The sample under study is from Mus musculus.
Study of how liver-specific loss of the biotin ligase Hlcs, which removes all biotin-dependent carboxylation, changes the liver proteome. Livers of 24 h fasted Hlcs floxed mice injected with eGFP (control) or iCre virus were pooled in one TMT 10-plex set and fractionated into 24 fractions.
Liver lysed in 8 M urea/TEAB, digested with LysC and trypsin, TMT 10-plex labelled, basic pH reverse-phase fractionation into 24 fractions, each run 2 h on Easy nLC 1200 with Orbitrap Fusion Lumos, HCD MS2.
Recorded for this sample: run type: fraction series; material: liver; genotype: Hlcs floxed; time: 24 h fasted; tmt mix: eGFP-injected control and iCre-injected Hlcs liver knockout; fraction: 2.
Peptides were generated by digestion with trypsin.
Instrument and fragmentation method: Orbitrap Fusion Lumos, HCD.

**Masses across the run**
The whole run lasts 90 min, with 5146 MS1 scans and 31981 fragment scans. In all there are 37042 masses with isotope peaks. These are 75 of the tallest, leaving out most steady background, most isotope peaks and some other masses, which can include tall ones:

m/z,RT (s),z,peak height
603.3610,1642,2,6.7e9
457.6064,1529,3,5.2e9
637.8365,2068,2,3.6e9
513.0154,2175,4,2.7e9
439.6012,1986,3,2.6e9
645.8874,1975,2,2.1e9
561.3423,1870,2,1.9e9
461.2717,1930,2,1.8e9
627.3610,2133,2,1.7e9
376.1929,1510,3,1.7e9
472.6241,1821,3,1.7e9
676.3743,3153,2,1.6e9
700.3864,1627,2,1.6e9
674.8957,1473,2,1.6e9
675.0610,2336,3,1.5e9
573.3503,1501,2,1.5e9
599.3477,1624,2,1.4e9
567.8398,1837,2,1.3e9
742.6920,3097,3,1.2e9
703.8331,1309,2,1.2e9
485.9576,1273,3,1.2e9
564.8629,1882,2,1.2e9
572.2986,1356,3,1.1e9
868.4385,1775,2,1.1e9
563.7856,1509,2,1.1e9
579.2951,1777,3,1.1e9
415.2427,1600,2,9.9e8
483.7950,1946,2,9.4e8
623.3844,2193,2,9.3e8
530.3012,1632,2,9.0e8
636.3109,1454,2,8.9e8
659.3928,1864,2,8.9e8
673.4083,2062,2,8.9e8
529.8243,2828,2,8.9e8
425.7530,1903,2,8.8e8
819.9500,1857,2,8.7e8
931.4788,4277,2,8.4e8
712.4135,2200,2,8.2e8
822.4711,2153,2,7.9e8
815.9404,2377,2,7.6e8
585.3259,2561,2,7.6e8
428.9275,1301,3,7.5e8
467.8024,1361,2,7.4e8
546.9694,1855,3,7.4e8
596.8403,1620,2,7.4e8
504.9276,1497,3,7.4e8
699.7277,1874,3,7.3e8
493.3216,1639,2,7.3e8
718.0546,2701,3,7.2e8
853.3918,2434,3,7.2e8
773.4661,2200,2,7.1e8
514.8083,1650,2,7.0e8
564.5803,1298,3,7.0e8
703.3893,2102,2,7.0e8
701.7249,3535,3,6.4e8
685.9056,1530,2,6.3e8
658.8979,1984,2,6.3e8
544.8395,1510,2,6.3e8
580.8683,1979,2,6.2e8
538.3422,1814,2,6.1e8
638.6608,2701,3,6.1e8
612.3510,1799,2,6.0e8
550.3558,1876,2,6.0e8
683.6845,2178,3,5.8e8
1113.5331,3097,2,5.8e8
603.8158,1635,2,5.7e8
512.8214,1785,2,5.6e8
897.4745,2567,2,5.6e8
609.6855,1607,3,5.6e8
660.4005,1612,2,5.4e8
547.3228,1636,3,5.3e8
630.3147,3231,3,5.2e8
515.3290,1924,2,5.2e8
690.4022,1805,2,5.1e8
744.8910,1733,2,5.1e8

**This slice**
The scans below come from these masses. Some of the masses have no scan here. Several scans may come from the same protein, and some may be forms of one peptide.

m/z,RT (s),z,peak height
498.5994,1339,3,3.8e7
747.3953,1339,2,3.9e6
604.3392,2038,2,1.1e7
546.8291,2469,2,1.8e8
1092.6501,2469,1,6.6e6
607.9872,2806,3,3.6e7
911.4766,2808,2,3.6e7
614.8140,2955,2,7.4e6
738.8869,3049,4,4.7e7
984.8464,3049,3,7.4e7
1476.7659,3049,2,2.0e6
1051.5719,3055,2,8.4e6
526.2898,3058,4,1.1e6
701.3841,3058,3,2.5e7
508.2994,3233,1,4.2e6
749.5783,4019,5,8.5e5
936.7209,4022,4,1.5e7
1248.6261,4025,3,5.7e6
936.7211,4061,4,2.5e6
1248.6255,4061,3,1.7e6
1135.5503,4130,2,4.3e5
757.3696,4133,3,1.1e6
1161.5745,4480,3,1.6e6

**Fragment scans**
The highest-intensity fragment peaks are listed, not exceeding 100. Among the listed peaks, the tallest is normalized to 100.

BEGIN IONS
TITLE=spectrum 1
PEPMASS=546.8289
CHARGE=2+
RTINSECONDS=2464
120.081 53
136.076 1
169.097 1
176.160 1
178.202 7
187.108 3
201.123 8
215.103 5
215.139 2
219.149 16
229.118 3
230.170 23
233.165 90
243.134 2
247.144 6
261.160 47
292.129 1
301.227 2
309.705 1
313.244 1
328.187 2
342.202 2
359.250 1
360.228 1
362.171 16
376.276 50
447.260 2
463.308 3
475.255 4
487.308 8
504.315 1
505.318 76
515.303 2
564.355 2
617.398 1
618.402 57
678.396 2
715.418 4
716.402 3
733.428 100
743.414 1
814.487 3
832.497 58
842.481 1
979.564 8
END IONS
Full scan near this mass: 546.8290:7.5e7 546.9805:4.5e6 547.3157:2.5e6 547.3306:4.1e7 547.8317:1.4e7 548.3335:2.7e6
First choice: IFVDIEK[TMT6plex]
Estimated confidence: near certain, 99%
Runners-up: n/a
Ion assignments:
| m/z | ion |
|---|---|
| 120.08 | immonium F |
| 187.11 | int(VD-CO) |
| 201.12 | int(DI-CO) |
| 215.10 | int(VD) |
| 215.14 | int(IE-CO) |
| 219.15 | int(FV-CO) |
| 229.12 | int(DI) |
| 230.17 | whole tag |
| 233.17 | a2 |
| 243.13 | int(IE) |
| 247.14 | int(FV) |
| 261.16 | b2 |
| 328.19 | int(VDI) |
| 359.25 | y1-NH3 |
| 360.23 | b3 |
| 362.17 | int(FVD) |
| 376.28 | y1 |
| 447.26 | a4 |
| 475.26 | b4 |
| 487.31 | y2-H2O |
| 505.32 | y2 |
| 618.40 | y3 |
| 715.42 | y4-H2O |
| 716.40 | y4-NH3 |
| 733.43 | y4 |
| 814.49 | y5-H2O |
| 832.50 | y5 |
| 979.56 | y6 |

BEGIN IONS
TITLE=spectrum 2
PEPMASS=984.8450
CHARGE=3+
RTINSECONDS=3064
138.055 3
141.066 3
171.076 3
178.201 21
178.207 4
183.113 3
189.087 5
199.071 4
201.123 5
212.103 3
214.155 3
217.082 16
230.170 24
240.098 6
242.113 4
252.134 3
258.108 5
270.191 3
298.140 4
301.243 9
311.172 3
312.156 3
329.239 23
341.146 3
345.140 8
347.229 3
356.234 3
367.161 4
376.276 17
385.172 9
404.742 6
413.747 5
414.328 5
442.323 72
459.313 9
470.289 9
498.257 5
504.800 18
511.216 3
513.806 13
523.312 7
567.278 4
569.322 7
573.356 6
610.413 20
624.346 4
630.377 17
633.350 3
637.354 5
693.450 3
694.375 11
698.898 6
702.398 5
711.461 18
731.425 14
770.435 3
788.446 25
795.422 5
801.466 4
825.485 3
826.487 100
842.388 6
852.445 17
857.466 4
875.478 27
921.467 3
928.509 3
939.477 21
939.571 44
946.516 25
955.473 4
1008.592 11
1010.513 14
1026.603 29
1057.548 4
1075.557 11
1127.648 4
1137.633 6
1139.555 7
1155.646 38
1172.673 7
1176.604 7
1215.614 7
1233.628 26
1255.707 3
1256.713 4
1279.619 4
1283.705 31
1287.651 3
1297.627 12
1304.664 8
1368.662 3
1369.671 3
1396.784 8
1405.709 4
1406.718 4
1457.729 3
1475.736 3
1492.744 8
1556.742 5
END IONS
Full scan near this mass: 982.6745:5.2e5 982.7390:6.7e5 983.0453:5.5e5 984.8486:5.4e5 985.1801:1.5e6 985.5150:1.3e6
First choice: [TMT6plex]-VIPATDLSEQISTAGTEASGTGNM[Oxidation]K[TMT6plex]
Estimated confidence: near certain, 99%
Runners-up: n/a
Ion assignments:
| m/z | ion |
|---|---|
| 171.08 | int(ST-H2O) |
| 183.11 | int(LS-H2O) |
| 189.09 | int(ST) |
| 199.07 | int(TD-H2O) |
| 201.12 | int(LS) |
| 217.08 | int(TD) |
| 230.17 | whole tag |
| 240.10 | int(EQ-H2O) |
| 258.11 | int(EQ) |
| 301.24 | a1 |
| 329.24 | b1 |
| 345.14 | int(SEQ) |
| 376.28 | y1 |
| 385.17 | int(PATD) |
| 414.33 | a2 |
| 442.32 | b2 |
| 459.31 | y2-CH4SO |
| 498.26 | int(PATDL) |
| 523.31 | y2 |
| 573.36 | y3-CH4SO |
| 610.41 | b4 |
| 630.38 | y4-CH4SO |
| 637.35 | y3 |
| 693.45 | b5-H2O |
| 694.38 | y4 |
| 711.46 | b5 |
| 731.43 | y5-CH4SO |
| 788.45 | y6-CH4SO |
| 795.42 | y5 |
| 826.49 | b6 |
| 852.45 | y6 |
| 875.48 | y7-CH4SO |
| 921.47 | y7-H2O |
| 939.48 | y7 |
| 939.57 | b7 |
| 946.52 | y8-CH4SO |
| 1008.59 | b8-H2O |
| 1010.51 | y8 |
| 1026.60 | b8 |
| 1075.56 | y9-CH4SO |
| 1127.65 | a9 |
| 1137.63 | b9-H2O |
| 1139.56 | y9 |
| 1155.65 | b9 |
| 1176.60 | y10-CH4SO |
| 1233.63 | y11-CH4SO |
| 1255.71 | a10 |
| 1256.71 | a10 isotope |
| 1279.62 | y11-H2O |
| 1283.71 | b10 |
| 1297.63 | y11 |
| 1304.66 | y12-CH4SO |
| 1368.66 | y12 |
| 1369.67 | y12 isotope |
| 1396.78 | b11 |
| 1405.71 | y13-CH4SO |
| 1406.72 | y13-CH4SO isotope |
| 1492.74 | y14-CH4SO |
| 1556.74 | y14 |

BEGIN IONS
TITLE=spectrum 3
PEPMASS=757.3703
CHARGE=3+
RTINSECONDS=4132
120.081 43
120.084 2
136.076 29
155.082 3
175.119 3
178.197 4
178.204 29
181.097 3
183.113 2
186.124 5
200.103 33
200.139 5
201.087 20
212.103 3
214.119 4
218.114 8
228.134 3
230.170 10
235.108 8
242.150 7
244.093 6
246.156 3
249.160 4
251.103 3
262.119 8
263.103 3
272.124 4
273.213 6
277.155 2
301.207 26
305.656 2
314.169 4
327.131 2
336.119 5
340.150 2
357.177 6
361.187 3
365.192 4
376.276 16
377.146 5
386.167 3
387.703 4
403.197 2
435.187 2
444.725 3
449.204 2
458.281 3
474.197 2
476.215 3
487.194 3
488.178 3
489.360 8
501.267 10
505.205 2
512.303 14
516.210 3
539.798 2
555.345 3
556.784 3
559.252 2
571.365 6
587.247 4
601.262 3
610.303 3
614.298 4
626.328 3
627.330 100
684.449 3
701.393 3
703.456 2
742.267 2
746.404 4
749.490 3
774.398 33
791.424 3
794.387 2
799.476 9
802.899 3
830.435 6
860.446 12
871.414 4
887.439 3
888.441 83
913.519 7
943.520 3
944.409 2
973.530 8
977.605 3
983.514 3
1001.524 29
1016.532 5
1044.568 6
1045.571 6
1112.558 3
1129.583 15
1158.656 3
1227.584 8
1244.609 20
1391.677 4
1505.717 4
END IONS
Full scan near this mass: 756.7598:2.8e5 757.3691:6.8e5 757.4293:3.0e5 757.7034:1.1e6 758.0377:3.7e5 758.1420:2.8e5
First choice: [TMT6plex]-APNDFNLQDFNVGDYIQA
Estimated confidence: near certain, 99%
Runners-up: n/a
Ion assignments:
| m/z | ion |
|---|---|
| 120.08 | immonium F |
| 136.08 | immonium Y |
| 186.12 | int(NV-CO) |
| 200.10 | y2-H2O |
| 200.14 | int(NL-CO) |
| 201.09 | y2-NH3 |
| 212.10 | int(PN) |
| 214.12 | int(NV) |
| 218.11 | y2 |
| 228.13 | int(NL) |
| 230.17 | whole tag |
| 235.11 | int(DF-CO) |
| 242.15 | int(LQ) |
| 244.09 | int(QD) |
| 249.16 | int(YI-CO) |
| 262.12 | int(FN) |
| 263.10 | int(DF) |
| 272.12 | int(VGD) |
| 273.21 | a1 |
| 277.16 | int(YI) |
| 301.21 | b1 |
| 314.17 | y3-NH3 |
| 327.13 | int(PND) |
| 336.12 | int(GDY) |
| 357.18 | int(LQD) |
| 361.19 | int(FNV) |
| 377.15 | int(NDF) |
| 386.17 | int(NVGD) |
| 435.19 | int(VGDY) |
| 449.20 | int(GDYI) |
| 474.20 | int(PNDF) |
| 476.22 | int(DFNV) |
| 505.21 | int(QDFN) |
| 512.30 | b3 |
| 610.30 | b4-NH3 |
| 627.33 | b4 |
| 746.40 | a5 |
| 774.40 | b5 |
| 860.45 | a6 |
| 871.41 | b6-NH3 |
| 888.44 | b6 |
| 973.53 | a7 |
| 983.51 | b7-H2O |
| 1001.52 | b7 |
| 1112.56 | b8-NH3 |
| 1129.58 | b8 |
| 1227.58 | b9-NH3 |
| 1244.61 | b9 |
| 1391.68 | b10 |
| 1505.72 | b11 |

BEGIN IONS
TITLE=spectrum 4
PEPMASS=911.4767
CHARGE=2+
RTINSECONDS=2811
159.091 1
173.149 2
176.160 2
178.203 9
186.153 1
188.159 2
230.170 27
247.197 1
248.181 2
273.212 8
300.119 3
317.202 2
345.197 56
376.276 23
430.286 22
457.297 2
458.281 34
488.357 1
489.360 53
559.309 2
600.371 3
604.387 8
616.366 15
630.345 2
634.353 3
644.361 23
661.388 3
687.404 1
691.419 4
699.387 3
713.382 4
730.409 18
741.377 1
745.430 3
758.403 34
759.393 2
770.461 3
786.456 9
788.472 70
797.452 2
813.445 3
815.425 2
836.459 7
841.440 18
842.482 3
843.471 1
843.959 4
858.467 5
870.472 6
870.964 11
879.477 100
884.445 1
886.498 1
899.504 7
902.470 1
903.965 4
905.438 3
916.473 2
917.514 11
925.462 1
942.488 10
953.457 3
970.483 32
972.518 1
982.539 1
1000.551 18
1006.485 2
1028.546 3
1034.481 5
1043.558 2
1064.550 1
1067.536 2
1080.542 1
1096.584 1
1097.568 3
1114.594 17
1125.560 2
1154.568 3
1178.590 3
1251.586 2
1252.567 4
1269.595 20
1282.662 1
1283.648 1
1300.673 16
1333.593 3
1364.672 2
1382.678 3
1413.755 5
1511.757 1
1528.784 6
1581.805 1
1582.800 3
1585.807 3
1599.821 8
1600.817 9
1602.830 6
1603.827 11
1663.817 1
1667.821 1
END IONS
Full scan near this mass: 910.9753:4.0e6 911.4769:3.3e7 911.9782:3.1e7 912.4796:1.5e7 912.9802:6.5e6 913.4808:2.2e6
First choice: [TMT6plex]-DIWNM[Oxidation]EPSDLK[TMT6plex]
Estimated confidence: near certain, 99%
Runners-up: n/a
Ion assignments:
| m/z | ion |
|---|---|
| 159.09 | immonium W |
| 230.17 | whole tag |
| 300.12 | int(PSD) |
| 317.20 | a1 |
| 345.20 | b1 |
| 376.28 | y1 |
| 430.29 | a2 |
| 458.28 | b2 |
| 489.36 | y2 |
| 604.39 | y3 |
| 616.37 | a3 |
| 644.36 | b3 |
| 691.42 | y4 |
| 730.41 | a4 |
| 741.38 | b4-NH3 |
| 758.40 | b4 |
| 770.46 | y5-H2O |
| 788.47 | y5 |
| 841.44 | b5-CH4SO |
| 879.48 | precursor-CH4SO 2+ |
| 899.50 | y6-H2O |
| 902.47 | precursor-H2O 2+ |
| 905.44 | b5 |
| 917.51 | y6 |
| 970.48 | b6-CH4SO |
| 1000.55 | y7-CH4SO |
| 1006.49 | a6 |
| 1034.48 | b6 |
| 1064.55 | y7 |
| 1067.54 | b7-CH4SO |
| 1114.59 | y8-CH4SO |
| 1154.57 | b8-CH4SO |
| 1178.59 | y8 |
| 1269.60 | b9-CH4SO |
| 1300.67 | y9-CH4SO |
| 1333.59 | b9 |
| 1364.67 | y9 |
| 1382.68 | b10-CH4SO |
| 1413.76 | y10-CH4SO |

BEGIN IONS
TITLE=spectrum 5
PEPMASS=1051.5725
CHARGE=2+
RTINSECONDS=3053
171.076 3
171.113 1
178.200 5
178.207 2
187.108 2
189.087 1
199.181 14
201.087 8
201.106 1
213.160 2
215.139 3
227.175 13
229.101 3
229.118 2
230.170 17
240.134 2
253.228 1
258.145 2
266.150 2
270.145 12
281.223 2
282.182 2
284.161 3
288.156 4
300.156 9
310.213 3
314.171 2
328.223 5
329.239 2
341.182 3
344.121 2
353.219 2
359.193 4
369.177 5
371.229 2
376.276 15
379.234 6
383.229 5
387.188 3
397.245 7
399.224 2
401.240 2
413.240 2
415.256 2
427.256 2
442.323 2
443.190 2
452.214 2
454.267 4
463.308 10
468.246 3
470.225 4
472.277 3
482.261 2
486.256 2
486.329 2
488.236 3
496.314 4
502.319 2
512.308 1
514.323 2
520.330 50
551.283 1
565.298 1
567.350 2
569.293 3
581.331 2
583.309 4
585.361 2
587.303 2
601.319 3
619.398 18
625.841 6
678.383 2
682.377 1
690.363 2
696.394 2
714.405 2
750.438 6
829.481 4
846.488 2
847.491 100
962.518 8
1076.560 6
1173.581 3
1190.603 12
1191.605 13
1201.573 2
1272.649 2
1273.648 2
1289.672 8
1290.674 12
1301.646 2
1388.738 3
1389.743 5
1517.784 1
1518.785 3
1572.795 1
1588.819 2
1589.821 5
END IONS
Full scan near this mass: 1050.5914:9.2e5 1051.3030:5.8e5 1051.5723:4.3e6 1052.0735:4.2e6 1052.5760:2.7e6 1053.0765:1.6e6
First choice: LITSVAEVVNNDPMVGSK[TMT6plex]
Estimated confidence: near certain, 99%
Runners-up: n/a
Ion assignments:
| m/z | ion |
|---|---|
| 171.08 | int(TS-H2O) |
| 171.11 | int(VA) |
| 187.11 | int(SV) |
| 189.09 | int(TS) |
| 199.18 | a2 |
| 201.09 | int(AE) |
| 201.11 | int(PM-CO) |
| 215.14 | int(IT) |
| 227.18 | b2 |
| 229.10 | int(PM) |
| 229.12 | int(EV) |
| 230.17 | whole tag |
| 240.13 | int(SVA-H2O) |
| 258.15 | int(SVA) |
| 270.15 | int(TSV-H2O) |
| 288.16 | int(TSV) |
| 300.16 | int(VAE) |
| 310.21 | b3-H2O |
| 328.22 | b3 |
| 344.12 | int(NND) |
| 359.19 | int(TSVA) |
| 376.28 | y1 |
| 387.19 | int(SVAE) |
| 397.25 | b4-H2O |
| 399.22 | int(VAEV) |
| 401.24 | int(ITSV) |
| 415.26 | b4 |
| 443.19 | int(VNND) |
| 463.31 | y2 |
| 486.33 | a5 |
| 496.31 | b5-H2O |
| 502.32 | y3-H2O |
| 514.32 | b5 |
| 520.33 | y3 |
| 567.35 | b6-H2O |
| 585.36 | b6 |
| 619.40 | y4 |
| 696.39 | b7-H2O |
| 714.41 | b7 |
| 750.44 | y5 |
| 829.48 | y6-H2O |
| 847.49 | y6 |
| 962.52 | y7 |
| 1076.56 | y8 |
| 1173.58 | y9-NH3 |
| 1190.60 | y9 |
| 1191.61 | y9 isotope |
| 1272.65 | y10-NH3 |
| 1273.65 | y10-NH3 isotope |
| 1289.67 | y10 |
| 1290.67 | y10 isotope |
| 1388.74 | y11 |
| 1517.78 | y12 |
| 1518.79 | y12 isotope |
| 1588.82 | y13 |

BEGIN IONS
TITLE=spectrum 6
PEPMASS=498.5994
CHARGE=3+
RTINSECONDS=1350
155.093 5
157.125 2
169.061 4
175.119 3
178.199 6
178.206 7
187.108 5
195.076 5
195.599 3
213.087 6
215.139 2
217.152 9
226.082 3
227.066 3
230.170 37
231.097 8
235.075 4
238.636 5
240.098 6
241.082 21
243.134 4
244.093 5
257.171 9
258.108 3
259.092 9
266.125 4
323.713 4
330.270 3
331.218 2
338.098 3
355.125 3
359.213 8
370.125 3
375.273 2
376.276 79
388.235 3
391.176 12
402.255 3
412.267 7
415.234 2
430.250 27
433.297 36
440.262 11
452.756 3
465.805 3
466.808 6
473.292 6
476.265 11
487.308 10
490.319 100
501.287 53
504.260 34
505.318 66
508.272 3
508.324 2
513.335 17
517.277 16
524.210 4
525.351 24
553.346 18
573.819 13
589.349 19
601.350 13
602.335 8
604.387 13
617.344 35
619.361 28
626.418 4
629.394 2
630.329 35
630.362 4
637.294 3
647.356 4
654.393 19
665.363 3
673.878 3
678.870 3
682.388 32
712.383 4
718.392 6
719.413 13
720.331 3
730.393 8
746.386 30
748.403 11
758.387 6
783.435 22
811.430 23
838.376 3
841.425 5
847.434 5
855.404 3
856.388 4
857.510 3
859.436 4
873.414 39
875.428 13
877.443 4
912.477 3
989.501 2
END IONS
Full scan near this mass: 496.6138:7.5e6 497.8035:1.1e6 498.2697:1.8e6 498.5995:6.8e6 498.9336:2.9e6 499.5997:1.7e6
First choice: RM[Oxidation]SLIEEEGGK[TMT6plex]
Estimated confidence: near certain, 99%
Runners-up: n/a
Ion assignments:
| m/z | ion |
|---|---|
| 217.15 | y2 2+ |
| 226.08 | int(EGG-H2O) |
| 230.17 | whole tag |
| 244.09 | int(EGG) |
| 376.28 | y1 |
| 391.18 | b3 |
| 433.30 | y2 |
| 440.26 | b4-CH4SO |
| 473.29 | y3-NH3 |
| 476.27 | a4 |
| 490.32 | y3 |
| 504.26 | b4 |
| 553.35 | b5-CH4SO |
| 589.35 | a5 |
| 601.35 | y4-H2O |
| 602.34 | y4-NH3 |
| 617.34 | b5 |
| 619.36 | y4 |
| 682.39 | b6-CH4SO |
| 718.39 | a6 |
| 730.39 | y5-H2O |
| 746.39 | b6 |
| 748.40 | y5 |
| 811.43 | b7-CH4SO |
| 847.43 | a7 |
| 859.44 | y6-H2O |
| 875.43 | b7 |
| 877.44 | y6 |

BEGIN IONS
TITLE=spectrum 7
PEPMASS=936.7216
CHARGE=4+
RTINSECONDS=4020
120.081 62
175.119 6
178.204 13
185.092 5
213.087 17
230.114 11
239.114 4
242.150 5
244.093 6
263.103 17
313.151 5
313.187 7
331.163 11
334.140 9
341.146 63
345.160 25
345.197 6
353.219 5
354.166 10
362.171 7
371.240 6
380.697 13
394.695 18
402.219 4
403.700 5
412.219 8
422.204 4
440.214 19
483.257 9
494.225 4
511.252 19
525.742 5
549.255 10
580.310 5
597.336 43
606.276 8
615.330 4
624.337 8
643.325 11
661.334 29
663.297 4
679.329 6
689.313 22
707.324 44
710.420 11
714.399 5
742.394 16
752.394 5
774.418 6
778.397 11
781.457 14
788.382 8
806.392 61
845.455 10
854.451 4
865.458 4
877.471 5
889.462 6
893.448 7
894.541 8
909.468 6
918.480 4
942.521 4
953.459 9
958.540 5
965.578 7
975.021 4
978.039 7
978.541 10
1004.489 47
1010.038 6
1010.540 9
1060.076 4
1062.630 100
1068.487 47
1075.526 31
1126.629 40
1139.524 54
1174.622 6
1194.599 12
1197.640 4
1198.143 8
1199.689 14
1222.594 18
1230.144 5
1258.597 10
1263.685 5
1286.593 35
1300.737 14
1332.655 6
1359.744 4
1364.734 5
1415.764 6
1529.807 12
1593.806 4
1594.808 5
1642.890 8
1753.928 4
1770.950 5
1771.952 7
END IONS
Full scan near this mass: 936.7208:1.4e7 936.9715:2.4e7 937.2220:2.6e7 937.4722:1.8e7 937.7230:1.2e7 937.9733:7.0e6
First choice: [TMT6plex]-DGM[Oxidation]GTVFDAFPDQVAIQLNDTHPALAIPELM[Oxidation]R
Estimated confidence: near certain, 99%
Runners-up: n/a
Ion assignments:
| m/z | ion |
|---|---|
| 120.08 | immonium F |
| 175.12 | y1 |
| 313.19 | int(AIQ) |
| 334.14 | int(FDA) |
| 341.15 | int(PDQ) |
| 345.20 | b1 |
| 353.22 | int(PALA) |
| 362.17 | int(VFD) |
| 371.24 | y3-CH4SO |
| 402.22 | b2 |
| 440.21 | int(PDQV) |
| 511.25 | int(PDQVA) |
| 549.26 | b3 |
| 597.34 | y5-CH4SO |
| 606.28 | b4 |
| 624.34 | int(PDQVAI) |
| 643.33 | y5-H2O |
| 661.33 | y5 |
| 679.33 | a5 |
| 689.31 | b5-H2O |
| 707.32 | b5 |
| 710.42 | y6-CH4SO |
| 742.39 | b6-CH4SO |
| 774.42 | y6 |
| 778.40 | a6 |
| 781.46 | y7-CH4SO |
| 788.38 | b6-H2O |
| 806.39 | b6 |
| 845.46 | y7 |
| 889.46 | b7-CH4SO |
| 894.54 | y8-CH4SO |
| 909.47 | y16-NH3 2+ |
| 953.46 | b7 |
| 958.54 | y8 |
| 965.58 | y9-CH4SO |
| 978.04 | y18-CH4SO 2+ |
| 978.54 | y18-CH4SO 2+ isotope |
| 1004.49 | b8-CH4SO |
| 1010.04 | y18 2+ |
| 1010.54 | y18 2+ isotope |
| 1062.63 | y10-CH4SO |
| 1068.49 | b8 |
| 1075.53 | b9-CH4SO |
| 1126.63 | y10 |
| 1139.52 | b9 |
| 1199.69 | y11-CH4SO |
| 1222.59 | b10-CH4SO |
| 1258.60 | a10 |
| 1263.69 | y11 |
| 1286.59 | b10 |
| 1300.74 | y12-CH4SO |
| 1364.73 | y12 |
| 1415.76 | y13-CH4SO |
| 1529.81 | y14-CH4SO |
| 1593.81 | y14 |
| 1594.81 | y14 isotope |
| 1642.89 | y15-CH4SO |
| 1770.95 | y16-CH4SO |
| 1771.95 | y16-CH4SO isotope |

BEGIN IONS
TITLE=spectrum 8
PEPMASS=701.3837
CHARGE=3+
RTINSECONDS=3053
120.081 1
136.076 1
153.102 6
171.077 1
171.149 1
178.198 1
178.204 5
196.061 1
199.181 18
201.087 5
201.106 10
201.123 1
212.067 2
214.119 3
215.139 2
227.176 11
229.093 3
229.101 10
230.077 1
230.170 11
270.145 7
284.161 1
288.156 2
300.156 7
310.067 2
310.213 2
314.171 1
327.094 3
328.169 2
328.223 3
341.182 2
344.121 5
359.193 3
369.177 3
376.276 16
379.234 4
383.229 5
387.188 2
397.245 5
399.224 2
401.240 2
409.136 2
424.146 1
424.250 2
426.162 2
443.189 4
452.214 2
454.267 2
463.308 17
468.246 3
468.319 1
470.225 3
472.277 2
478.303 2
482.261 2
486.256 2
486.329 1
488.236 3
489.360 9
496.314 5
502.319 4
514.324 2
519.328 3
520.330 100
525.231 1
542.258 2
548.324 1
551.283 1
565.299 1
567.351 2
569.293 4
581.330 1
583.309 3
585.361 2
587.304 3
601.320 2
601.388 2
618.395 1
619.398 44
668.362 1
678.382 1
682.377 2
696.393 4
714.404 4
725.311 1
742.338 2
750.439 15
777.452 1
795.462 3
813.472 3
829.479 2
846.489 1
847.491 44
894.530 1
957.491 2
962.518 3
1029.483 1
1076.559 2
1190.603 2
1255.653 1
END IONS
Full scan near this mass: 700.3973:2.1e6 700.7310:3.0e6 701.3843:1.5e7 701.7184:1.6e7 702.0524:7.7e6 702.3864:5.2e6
The same neutral mass as scan 5, at another charge and at about the same time. Shared peaks include that scan's y2, y3, y4, y5, y6, y7, y8 and y9.
First choice: LITSVAEVVNNDPMVGSK[TMT6plex]
Estimated confidence: near certain, 99%
Runners-up: n/a
Ion assignments:
| m/z | ion |
|---|---|
| 199.18 | a2 |
| 201.09 | int(AE) |
| 201.11 | int(PM-CO) |
| 214.12 | int(VN) |
| 215.14 | int(IT) |
| 227.18 | b2 |
| 229.09 | int(NN) |
| 229.10 | int(PM) |
| 230.08 | int(ND) |
| 230.17 | whole tag |
| 270.15 | int(TSV-H2O) |
| 288.16 | int(TSV) |
| 300.16 | int(VAE) |
| 310.21 | b3-H2O |
| 328.17 | int(PMV) |
| 328.22 | b3 |
| 344.12 | int(NND) |
| 359.19 | int(TSVA) |
| 376.28 | y1 |
| 387.19 | int(SVAE) |
| 397.25 | b4-H2O |
| 399.22 | int(VAEV) |
| 401.24 | int(ITSV) |
| 424.25 | y6 2+ |
| 443.19 | int(VNND) |
| 463.31 | y2 |
| 486.33 | a5 |
| 496.31 | b5-H2O |
| 502.32 | y3-H2O |
| 514.32 | b5 |
| 520.33 | y3 |
| 567.35 | b6-H2O |
| 585.36 | b6 |
| 601.39 | y4-H2O |
| 619.40 | y4 |
| 696.39 | b7-H2O |
| 714.40 | b7 |
| 750.44 | y5 |
| 795.46 | b8-H2O |
| 813.47 | b8 |
| 829.48 | y6-H2O |
| 847.49 | y6 |
| 894.53 | b9-H2O |
| 962.52 | y7 |
| 1076.56 | y8 |
| 1190.60 | y9 |
| 1255.65 | b12 |

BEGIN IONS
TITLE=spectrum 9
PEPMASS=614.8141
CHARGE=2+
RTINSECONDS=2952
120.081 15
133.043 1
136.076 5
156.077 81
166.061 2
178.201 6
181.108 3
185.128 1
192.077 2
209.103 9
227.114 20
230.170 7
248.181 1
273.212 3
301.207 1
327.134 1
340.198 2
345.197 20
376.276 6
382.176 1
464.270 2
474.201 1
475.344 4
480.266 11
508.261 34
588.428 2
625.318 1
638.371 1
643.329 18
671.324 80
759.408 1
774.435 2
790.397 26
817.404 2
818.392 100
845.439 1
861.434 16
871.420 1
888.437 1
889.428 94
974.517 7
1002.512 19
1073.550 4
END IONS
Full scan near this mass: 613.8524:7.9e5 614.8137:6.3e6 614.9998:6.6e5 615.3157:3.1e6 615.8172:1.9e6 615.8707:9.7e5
First choice: [TMT6plex]-DYYFALAH
Estimated confidence: near certain, 99%
Runners-up: n/a
Ion assignments:
| m/z | ion |
|---|---|
| 120.08 | immonium F |
| 136.08 | immonium Y |
| 156.08 | y1 |
| 185.13 | int(AL) |
| 209.10 | y2-H2O |
| 227.11 | y2 |
| 230.17 | whole tag |
| 327.13 | int(YY) |
| 340.20 | y3 |
| 345.20 | b1 |
| 382.18 | int(YFA) |
| 474.20 | int(YYF) |
| 480.27 | a2 |
| 508.26 | b2 |
| 643.33 | a3 |
| 671.32 | b3 |
| 790.40 | a4 |
| 818.39 | b4 |
| 861.43 | a5 |
| 871.42 | b5-H2O |
| 889.43 | b5 |
| 974.52 | a6 |
| 1002.51 | b6 |
| 1073.55 | b7 |

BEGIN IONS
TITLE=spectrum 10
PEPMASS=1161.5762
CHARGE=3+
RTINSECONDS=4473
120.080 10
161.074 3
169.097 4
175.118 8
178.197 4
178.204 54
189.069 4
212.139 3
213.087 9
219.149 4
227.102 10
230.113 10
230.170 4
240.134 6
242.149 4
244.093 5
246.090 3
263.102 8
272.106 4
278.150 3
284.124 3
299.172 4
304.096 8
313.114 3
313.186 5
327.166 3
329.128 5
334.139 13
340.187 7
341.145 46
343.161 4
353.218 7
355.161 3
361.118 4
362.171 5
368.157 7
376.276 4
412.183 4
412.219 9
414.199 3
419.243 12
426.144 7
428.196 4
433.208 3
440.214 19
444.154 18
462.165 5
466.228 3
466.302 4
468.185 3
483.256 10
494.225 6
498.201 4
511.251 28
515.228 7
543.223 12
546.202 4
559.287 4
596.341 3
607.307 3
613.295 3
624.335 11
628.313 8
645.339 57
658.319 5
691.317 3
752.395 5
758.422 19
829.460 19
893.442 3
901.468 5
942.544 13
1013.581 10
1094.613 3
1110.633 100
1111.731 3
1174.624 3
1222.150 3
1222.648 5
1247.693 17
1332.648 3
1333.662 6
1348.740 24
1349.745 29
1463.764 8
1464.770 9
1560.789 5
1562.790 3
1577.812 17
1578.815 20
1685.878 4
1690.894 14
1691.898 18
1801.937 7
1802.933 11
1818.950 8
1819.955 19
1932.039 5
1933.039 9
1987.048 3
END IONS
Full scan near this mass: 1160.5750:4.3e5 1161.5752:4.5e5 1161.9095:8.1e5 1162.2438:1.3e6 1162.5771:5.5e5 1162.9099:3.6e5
First choice: DGMGTVFDAFPDQVAIQLNDTHPALAIPELMR
Estimated confidence: near certain, 99%
Runners-up: n/a
Ion assignments:
| m/z | ion |
|---|---|
| 120.08 | immonium F |
| 161.07 | int(GM-CO) |
| 169.10 | int(PA) |
| 175.12 | y1 |
| 189.07 | int(GM) |
| 213.09 | int(PD) |
| 227.10 | int(PE) |
| 242.15 | int(IQ) |
| 244.09 | int(DQ) |
| 246.09 | int(GMG) |
| 263.10 | int(FD) |
| 299.17 | int(QVA) |
| 304.10 | b3 |
| 313.19 | int(AIQ) |
| 334.14 | int(FDA) |
| 340.19 | int(IPE) |
| 341.15 | int(PDQ) |
| 343.16 | int(DQV) |
| 353.22 | int(PALA) |
| 361.12 | b4 |
| 362.17 | int(VFD) |
| 414.20 | int(DQVA) |
| 419.24 | y3 |
| 433.21 | int(VFDA) |
| 440.21 | int(PDQV) |
| 444.15 | b5-H2O |
| 462.17 | b5 |
| 466.30 | int(PALAI) |
| 468.19 | int(NDTH) |
| 511.25 | int(PDQVA) |
| 543.22 | b6-H2O |
| 624.34 | int(PDQVAI) |
| 628.31 | y5-NH3 |
| 645.34 | y5 |
| 758.42 | y6 |
| 829.46 | y7 |
| 901.47 | y16-NH3 2+ |
| 942.54 | y8 |
| 1013.58 | y9 |
| 1110.63 | y10 |
| 1247.69 | y11 |
| 1348.74 | y12 |
| 1349.75 | y12 isotope |
| 1463.76 | y13 |
| 1464.77 | y13 isotope |
| 1560.79 | y14-NH3 |
| 1577.81 | y14 |
| 1578.82 | y14 isotope |
| 1690.89 | y15 |
| 1691.90 | y15 isotope |
| 1801.94 | y16-NH3 |
| 1802.93 | y16-NH3 isotope |
| 1818.95 | y16 |
| 1932.04 | y17 |
| 1933.04 | y17 isotope |

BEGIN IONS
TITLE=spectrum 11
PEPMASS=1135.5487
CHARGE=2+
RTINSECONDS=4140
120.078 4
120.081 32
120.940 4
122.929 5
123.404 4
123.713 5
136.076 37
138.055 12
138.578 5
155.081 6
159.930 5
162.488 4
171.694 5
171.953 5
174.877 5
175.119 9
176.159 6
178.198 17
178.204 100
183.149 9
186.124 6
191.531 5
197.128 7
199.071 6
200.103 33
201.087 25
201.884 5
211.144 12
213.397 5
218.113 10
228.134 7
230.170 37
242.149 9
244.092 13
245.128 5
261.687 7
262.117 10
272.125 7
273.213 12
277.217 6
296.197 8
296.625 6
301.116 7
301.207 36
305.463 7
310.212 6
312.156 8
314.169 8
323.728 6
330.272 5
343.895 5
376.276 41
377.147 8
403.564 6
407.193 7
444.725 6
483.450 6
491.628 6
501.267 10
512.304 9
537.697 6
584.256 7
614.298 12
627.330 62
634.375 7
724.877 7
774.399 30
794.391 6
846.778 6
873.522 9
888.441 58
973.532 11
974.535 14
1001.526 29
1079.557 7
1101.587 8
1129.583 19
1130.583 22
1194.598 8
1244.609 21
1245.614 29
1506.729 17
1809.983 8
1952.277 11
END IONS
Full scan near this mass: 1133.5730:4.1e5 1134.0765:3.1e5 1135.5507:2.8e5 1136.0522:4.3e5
Same neutral mass as scan 3, in a different charge state and at about the same time. Recurring here: scan 3's b3, b4, b5, b6, b7, b8, b9 and y2.
First choice: [TMT6plex]-APNDFNLQDFNVGDYIQA
Estimated confidence: near certain, 99%
Runners-up: n/a
Ion assignments:
| m/z | ion |
|---|---|
| 120.08 | immonium F |
| 136.08 | immonium Y |
| 200.10 | y2-H2O |
| 201.09 | y2-NH3 |
| 218.11 | y2 |
| 230.17 | whole tag |
| 272.13 | int(VGD) |
| 273.21 | a1 |
| 301.21 | b1 |
| 314.17 | y3-NH3 |
| 377.15 | int(NDF) |
| 512.30 | b3 |
| 627.33 | b4 |
| 774.40 | b5 |
| 888.44 | b6 |
| 973.53 | a7 |
| 1001.53 | b7 |
| 1101.59 | a8 |
| 1129.58 | b8 |
| 1130.58 | b8 isotope |
| 1244.61 | b9 |
| 1245.61 | b9 isotope |

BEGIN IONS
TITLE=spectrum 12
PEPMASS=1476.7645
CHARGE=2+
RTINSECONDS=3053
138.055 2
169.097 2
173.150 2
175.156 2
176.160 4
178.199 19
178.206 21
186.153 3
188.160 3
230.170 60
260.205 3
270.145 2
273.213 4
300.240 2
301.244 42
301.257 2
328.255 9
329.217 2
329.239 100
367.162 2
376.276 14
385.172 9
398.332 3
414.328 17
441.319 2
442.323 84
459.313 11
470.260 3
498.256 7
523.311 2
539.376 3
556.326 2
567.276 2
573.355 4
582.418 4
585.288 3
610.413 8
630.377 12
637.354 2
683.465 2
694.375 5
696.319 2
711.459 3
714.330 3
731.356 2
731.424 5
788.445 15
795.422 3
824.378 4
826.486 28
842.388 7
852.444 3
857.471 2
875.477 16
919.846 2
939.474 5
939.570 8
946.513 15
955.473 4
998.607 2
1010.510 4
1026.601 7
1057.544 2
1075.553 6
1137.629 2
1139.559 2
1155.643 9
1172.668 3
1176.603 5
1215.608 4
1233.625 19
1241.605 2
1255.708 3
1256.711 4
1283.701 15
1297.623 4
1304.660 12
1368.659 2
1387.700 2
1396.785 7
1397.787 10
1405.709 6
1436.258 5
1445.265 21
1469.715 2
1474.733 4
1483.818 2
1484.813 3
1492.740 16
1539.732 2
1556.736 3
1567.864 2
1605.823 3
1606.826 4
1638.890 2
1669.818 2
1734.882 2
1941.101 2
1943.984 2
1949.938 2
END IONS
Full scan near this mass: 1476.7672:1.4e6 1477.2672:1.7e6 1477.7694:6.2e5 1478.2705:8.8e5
Same neutral mass as scan 2, at another charge and at about the same time. The peaks in common include scan 2's y5, y6, y7, y8, y9, y11, y12 and y14.
First choice: [TMT6plex]-VIPATDLSEQISTAGTEASGTGNM[Oxidation]K[TMT6plex]
Estimated confidence: near certain, 99%
Runners-up: n/a
Ion assignments:
| m/z | ion |
|---|---|
| 169.10 | int(PA) |
| 230.17 | whole tag |
| 270.15 | int(PAT) |
| 301.24 | a1 |
| 329.24 | b1 |
| 376.28 | y1 |
| 385.17 | int(PATD) |
| 414.33 | a2 |
| 442.32 | b2 |
| 459.31 | y2-CH4SO |
| 498.26 | int(PATDL) |
| 523.31 | y2 |
| 539.38 | b3 |
| 573.36 | y3-CH4SO |
| 582.42 | a4 |
| 585.29 | int(PATDLS) |
| 610.41 | b4 |
| 630.38 | y4-CH4SO |
| 637.35 | y3 |
| 683.47 | a5 |
| 694.38 | y4 |
| 711.46 | b5 |
| 731.42 | y5-CH4SO |
| 788.45 | y6-CH4SO |
| 795.42 | y5 |
| 826.49 | b6 |
| 852.44 | y6 |
| 875.48 | y7-CH4SO |
| 939.47 | y7 |
| 939.57 | b7 |
| 946.51 | y8-CH4SO |
| 998.61 | a8 |
| 1010.51 | y8 |
| 1026.60 | b8 |
| 1075.55 | y9-CH4SO |
| 1137.63 | b9-H2O |
| 1139.56 | y9 |
| 1155.64 | b9 |
| 1176.60 | y10-CH4SO |
| 1233.63 | y11-CH4SO |
| 1255.71 | a10 |
| 1256.71 | a10 isotope |
| 1283.70 | b10 |
| 1297.62 | y11 |
| 1304.66 | y12-CH4SO |
| 1368.66 | y12 |
| 1396.79 | b11 |
| 1397.79 | b11 isotope |
| 1405.71 | y13-CH4SO |
| 1469.72 | y13 |
| 1483.82 | b12 |
| 1484.81 | b12 isotope |
| 1492.74 | y14-CH4SO |
| 1556.74 | y14 |
| 1605.82 | y15-CH4SO |
| 1606.83 | y15-CH4SO isotope |
| 1638.89 | b14-NH3 |
| 1669.82 | y15 |

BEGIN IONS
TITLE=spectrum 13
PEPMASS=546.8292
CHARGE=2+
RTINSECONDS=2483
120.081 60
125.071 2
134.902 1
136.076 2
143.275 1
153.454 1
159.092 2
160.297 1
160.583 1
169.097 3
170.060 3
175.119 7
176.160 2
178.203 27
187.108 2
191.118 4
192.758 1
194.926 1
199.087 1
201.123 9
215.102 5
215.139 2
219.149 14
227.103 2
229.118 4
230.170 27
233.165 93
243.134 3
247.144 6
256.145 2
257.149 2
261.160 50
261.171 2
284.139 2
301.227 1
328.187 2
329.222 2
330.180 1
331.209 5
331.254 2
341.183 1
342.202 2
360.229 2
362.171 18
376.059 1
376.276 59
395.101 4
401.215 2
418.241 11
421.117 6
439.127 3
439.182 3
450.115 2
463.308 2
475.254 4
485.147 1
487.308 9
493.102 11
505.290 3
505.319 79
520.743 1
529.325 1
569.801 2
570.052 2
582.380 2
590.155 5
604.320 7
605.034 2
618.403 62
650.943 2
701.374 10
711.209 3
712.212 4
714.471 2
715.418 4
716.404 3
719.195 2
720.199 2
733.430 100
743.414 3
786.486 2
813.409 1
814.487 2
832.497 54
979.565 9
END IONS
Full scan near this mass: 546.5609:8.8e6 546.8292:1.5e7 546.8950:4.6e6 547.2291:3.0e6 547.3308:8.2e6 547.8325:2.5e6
Same precursor as scan 1 and at about the same time. The peaks in common include scan 1's b3, b4, y1, y2, y3, y4, y5 and y6.
First choice: IFVDIEK[TMT6plex]
Estimated confidence: near certain, 99%
Runners-up: n/a
Ion assignments:
| m/z | ion |
|---|---|
| 120.08 | immonium F |
| 187.11 | int(VD-CO) |
| 201.12 | int(DI-CO) |
| 215.10 | int(VD) |
| 215.14 | int(IE-CO) |
| 219.15 | int(FV-CO) |
| 229.12 | int(DI) |
| 230.17 | whole tag |
| 233.17 | a2 |
| 243.13 | int(IE) |
| 247.14 | int(FV) |
| 261.16 | b2 |
| 328.19 | int(VDI) |
| 360.23 | b3 |
| 362.17 | int(FVD) |
| 376.28 | y1 |
| 475.25 | b4 |
| 487.31 | y2-H2O |
| 505.32 | y2 |
| 618.40 | y3 |
| 715.42 | y4-H2O |
| 716.40 | y4-NH3 |
| 733.43 | y4 |
| 814.49 | y5-H2O |
| 832.50 | y5 |
| 979.57 | y6 |

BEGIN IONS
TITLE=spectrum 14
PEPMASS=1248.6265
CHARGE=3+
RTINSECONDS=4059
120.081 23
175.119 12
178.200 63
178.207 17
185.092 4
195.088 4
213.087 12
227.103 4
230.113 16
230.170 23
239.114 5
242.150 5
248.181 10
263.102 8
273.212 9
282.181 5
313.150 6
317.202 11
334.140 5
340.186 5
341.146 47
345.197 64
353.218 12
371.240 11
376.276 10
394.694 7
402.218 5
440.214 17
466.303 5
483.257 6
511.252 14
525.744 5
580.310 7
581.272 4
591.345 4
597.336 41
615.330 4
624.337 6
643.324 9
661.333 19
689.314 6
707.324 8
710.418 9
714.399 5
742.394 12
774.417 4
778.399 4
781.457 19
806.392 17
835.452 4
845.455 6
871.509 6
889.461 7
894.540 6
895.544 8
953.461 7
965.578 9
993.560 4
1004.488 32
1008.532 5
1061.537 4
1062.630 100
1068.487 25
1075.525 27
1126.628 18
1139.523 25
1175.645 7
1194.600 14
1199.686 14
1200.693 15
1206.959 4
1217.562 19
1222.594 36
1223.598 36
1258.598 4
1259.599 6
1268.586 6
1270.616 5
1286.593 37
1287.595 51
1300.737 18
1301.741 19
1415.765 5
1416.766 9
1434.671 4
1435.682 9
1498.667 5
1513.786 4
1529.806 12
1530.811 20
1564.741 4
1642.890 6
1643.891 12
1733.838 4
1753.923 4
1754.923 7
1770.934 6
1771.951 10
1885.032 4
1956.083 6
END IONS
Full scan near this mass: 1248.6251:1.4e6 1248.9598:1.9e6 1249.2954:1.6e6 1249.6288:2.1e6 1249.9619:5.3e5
The same neutral mass as scan 7, at another charge. Shared peaks include scan 7's b8, b9, b10, y1, y5, y6, y7 and y10.
First choice: [TMT6plex]-DGM[Oxidation]GTVFDAFPDQVAIQLNDTHPALAIPELM[Oxidation]R
Estimated confidence: very likely, 90%
Runners-up: n/a
Ion assignments:
| m/z | ion |
|---|---|
| 120.08 | immonium F |
| 175.12 | y1 |
| 230.17 | whole tag |
| 282.18 | int(PAL) |
| 317.20 | a1 |
| 334.14 | int(FDA) |
| 340.19 | int(IPE) |
| 341.15 | int(PDQ) |
| 345.20 | b1 |
| 353.22 | int(PALA) |
| 371.24 | y3-CH4SO |
| 402.22 | b2 |
| 440.21 | int(PDQV) |
| 466.30 | int(PALAI) |
| 511.25 | int(PDQVA) |
| 597.34 | y5-CH4SO |
| 624.34 | int(PDQVAI) |
| 643.32 | y5-H2O |
| 661.33 | y5 |
| 689.31 | b5-H2O |
| 707.32 | b5 |
| 710.42 | y6-CH4SO |
| 742.39 | b6-CH4SO |
| 774.42 | y6 |
| 778.40 | a6 |
| 781.46 | y7-CH4SO |
| 806.39 | b6 |
| 845.46 | y7 |
| 889.46 | b7-CH4SO |
| 894.54 | y8-CH4SO |
| 953.46 | b7 |
| 965.58 | y9-CH4SO |
| 1004.49 | b8-CH4SO |
| 1062.63 | y10-CH4SO |
| 1068.49 | b8 |
| 1075.53 | b9-CH4SO |
| 1126.63 | y10 |
| 1139.52 | b9 |
| 1199.69 | y11-CH4SO |
| 1200.69 | y11-CH4SO isotope |
| 1222.59 | b10-CH4SO |
| 1223.60 | b10-CH4SO isotope |
| 1258.60 | a10 |
| 1268.59 | b10-H2O |
| 1286.59 | b10 |
| 1287.60 | b10 isotope |
| 1300.74 | y12-CH4SO |
| 1301.74 | y12-CH4SO isotope |
| 1415.77 | y13-CH4SO |
| 1434.67 | b12-CH4SO |
| 1498.67 | b12 |
| 1529.81 | y14-CH4SO |
| 1530.81 | y14-CH4SO isotope |
| 1642.89 | y15-CH4SO |

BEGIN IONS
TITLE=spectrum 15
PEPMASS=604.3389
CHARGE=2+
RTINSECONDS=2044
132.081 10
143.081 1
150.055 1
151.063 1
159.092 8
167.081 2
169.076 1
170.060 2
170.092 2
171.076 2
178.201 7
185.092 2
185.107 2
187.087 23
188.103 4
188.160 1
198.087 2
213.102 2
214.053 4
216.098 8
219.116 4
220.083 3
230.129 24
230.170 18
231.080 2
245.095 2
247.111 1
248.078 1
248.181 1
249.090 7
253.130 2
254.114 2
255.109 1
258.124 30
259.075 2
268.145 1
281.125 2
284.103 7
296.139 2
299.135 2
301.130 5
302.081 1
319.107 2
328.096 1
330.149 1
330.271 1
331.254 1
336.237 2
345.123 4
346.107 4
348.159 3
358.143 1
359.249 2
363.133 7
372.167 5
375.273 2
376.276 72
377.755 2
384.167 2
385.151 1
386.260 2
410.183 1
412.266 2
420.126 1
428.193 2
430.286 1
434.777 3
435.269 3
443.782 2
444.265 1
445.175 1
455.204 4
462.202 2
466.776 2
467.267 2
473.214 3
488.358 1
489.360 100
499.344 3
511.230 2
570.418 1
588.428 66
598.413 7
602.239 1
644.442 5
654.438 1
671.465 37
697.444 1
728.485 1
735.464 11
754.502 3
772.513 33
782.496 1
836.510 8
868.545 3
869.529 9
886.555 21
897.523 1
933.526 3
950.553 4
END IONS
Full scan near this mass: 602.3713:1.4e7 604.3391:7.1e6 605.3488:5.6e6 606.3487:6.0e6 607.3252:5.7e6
First choice: AWNTM[Oxidation]VLK[TMT6plex]
Estimated confidence: near certain, 99%
Runners-up: n/a
Ion assignments:
| m/z | ion |
|---|---|
| 159.09 | immonium W |
| 188.10 | int(NT-CO) |
| 198.09 | int(NT-H2O) |
| 216.10 | int(NT) |
| 219.12 | int(M[Oxidation]V-CO) |
| 230.13 | a2 |
| 230.17 | whole tag |
| 231.08 | int(TM[Oxidation]-H2O) |
| 247.11 | int(M[Oxidation]V) |
| 249.09 | int(TM[Oxidation]) |
| 258.12 | b2 |
| 301.13 | int(WN) |
| 330.15 | int(TM[Oxidation]V-H2O) |
| 345.12 | int(NTM[Oxidation]-H2O) |
| 348.16 | int(TM[Oxidation]V) |
| 359.25 | y1-NH3 |
| 363.13 | int(NTM[Oxidation]) |
| 372.17 | b3 |
| 376.28 | y1 |
| 455.20 | b4-H2O |
| 462.20 | int(NTM[Oxidation]V) |
| 466.78 | y6-H2O 2+ |
| 467.27 | y6-NH3 2+ |
| 473.21 | b4 |
| 489.36 | y2 |
| 570.42 | y3-H2O |
| 588.43 | y3 |
| 602.24 | b5-H2O |
| 671.47 | y4-CH4SO |
| 735.46 | y4 |
| 772.51 | y5-CH4SO |
| 836.51 | y5 |
| 886.56 | y6-CH4SO |
| 933.53 | y6-NH3 |
| 950.55 | y6 |

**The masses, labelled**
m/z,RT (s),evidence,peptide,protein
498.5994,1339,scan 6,RM[Oxidation]SLIEEEGGK[TMT6plex],Pygl
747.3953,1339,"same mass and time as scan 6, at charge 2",RM[Oxidation]SLIEEEGGK[TMT6plex],Pygl
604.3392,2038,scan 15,AWNTM[Oxidation]VLK[TMT6plex],Pygl
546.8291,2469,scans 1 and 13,IFVDIEK[TMT6plex],Pygl
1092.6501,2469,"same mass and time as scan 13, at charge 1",IFVDIEK[TMT6plex],Pygl
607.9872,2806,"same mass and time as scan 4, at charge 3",[TMT6plex]-DIWNM[Oxidation]EPSDLK[TMT6plex],Pygl
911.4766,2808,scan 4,[TMT6plex]-DIWNM[Oxidation]EPSDLK[TMT6plex],Pygl
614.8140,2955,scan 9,[TMT6plex]-DYYFALAH,Pygl (or a close relative)
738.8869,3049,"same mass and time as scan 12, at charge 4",[TMT6plex]-VIPATDLSEQISTAGTEASGTGNM[Oxidation]K[TMT6plex],Pygl
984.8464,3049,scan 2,[TMT6plex]-VIPATDLSEQISTAGTEASGTGNM[Oxidation]K[TMT6plex],Pygl
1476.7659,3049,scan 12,[TMT6plex]-VIPATDLSEQISTAGTEASGTGNM[Oxidation]K[TMT6plex],Pygl
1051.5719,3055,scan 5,LITSVAEVVNNDPMVGSK[TMT6plex],Pygl
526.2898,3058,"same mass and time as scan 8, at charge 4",LITSVAEVVNNDPMVGSK[TMT6plex],Pygl
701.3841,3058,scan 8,LITSVAEVVNNDPMVGSK[TMT6plex],Pygl
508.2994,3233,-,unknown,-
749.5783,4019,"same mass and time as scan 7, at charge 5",[TMT6plex]-DGM[Oxidation]GTVFDAFPDQVAIQLNDTHPALAIPELM[Oxidation]R,Pygl
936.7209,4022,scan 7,[TMT6plex]-DGM[Oxidation]GTVFDAFPDQVAIQLNDTHPALAIPELM[Oxidation]R,Pygl
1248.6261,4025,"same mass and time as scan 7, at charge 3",[TMT6plex]-DGM[Oxidation]GTVFDAFPDQVAIQLNDTHPALAIPELM[Oxidation]R,Pygl
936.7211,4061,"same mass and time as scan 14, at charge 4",[TMT6plex]-DGM[Oxidation]GTVFDAFPDQVAIQLNDTHPALAIPELM[Oxidation]R,Pygl
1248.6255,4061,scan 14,[TMT6plex]-DGM[Oxidation]GTVFDAFPDQVAIQLNDTHPALAIPELM[Oxidation]R,Pygl
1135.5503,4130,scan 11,[TMT6plex]-APNDFNLQDFNVGDYIQA,Pygl
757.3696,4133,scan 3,[TMT6plex]-APNDFNLQDFNVGDYIQA,Pygl
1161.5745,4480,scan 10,DGMGTVFDAFPDQVAIQLNDTHPALAIPELMR,Pygl

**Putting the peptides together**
- Scans 1, 2, 3, 4, 5, 6, 7, 8, 9, 10, 11, 12, 13, 14 and 15: 9 peptides of Glycogen phosphorylase, liver form (Pygl, Q9ET01). These scans cover residues 51-58, 249-266, 321-359, 428-438, 623-640, 657-681, 797-804 and 824-834 of its 850 residues. 1 of the peptides could also come from a close relative.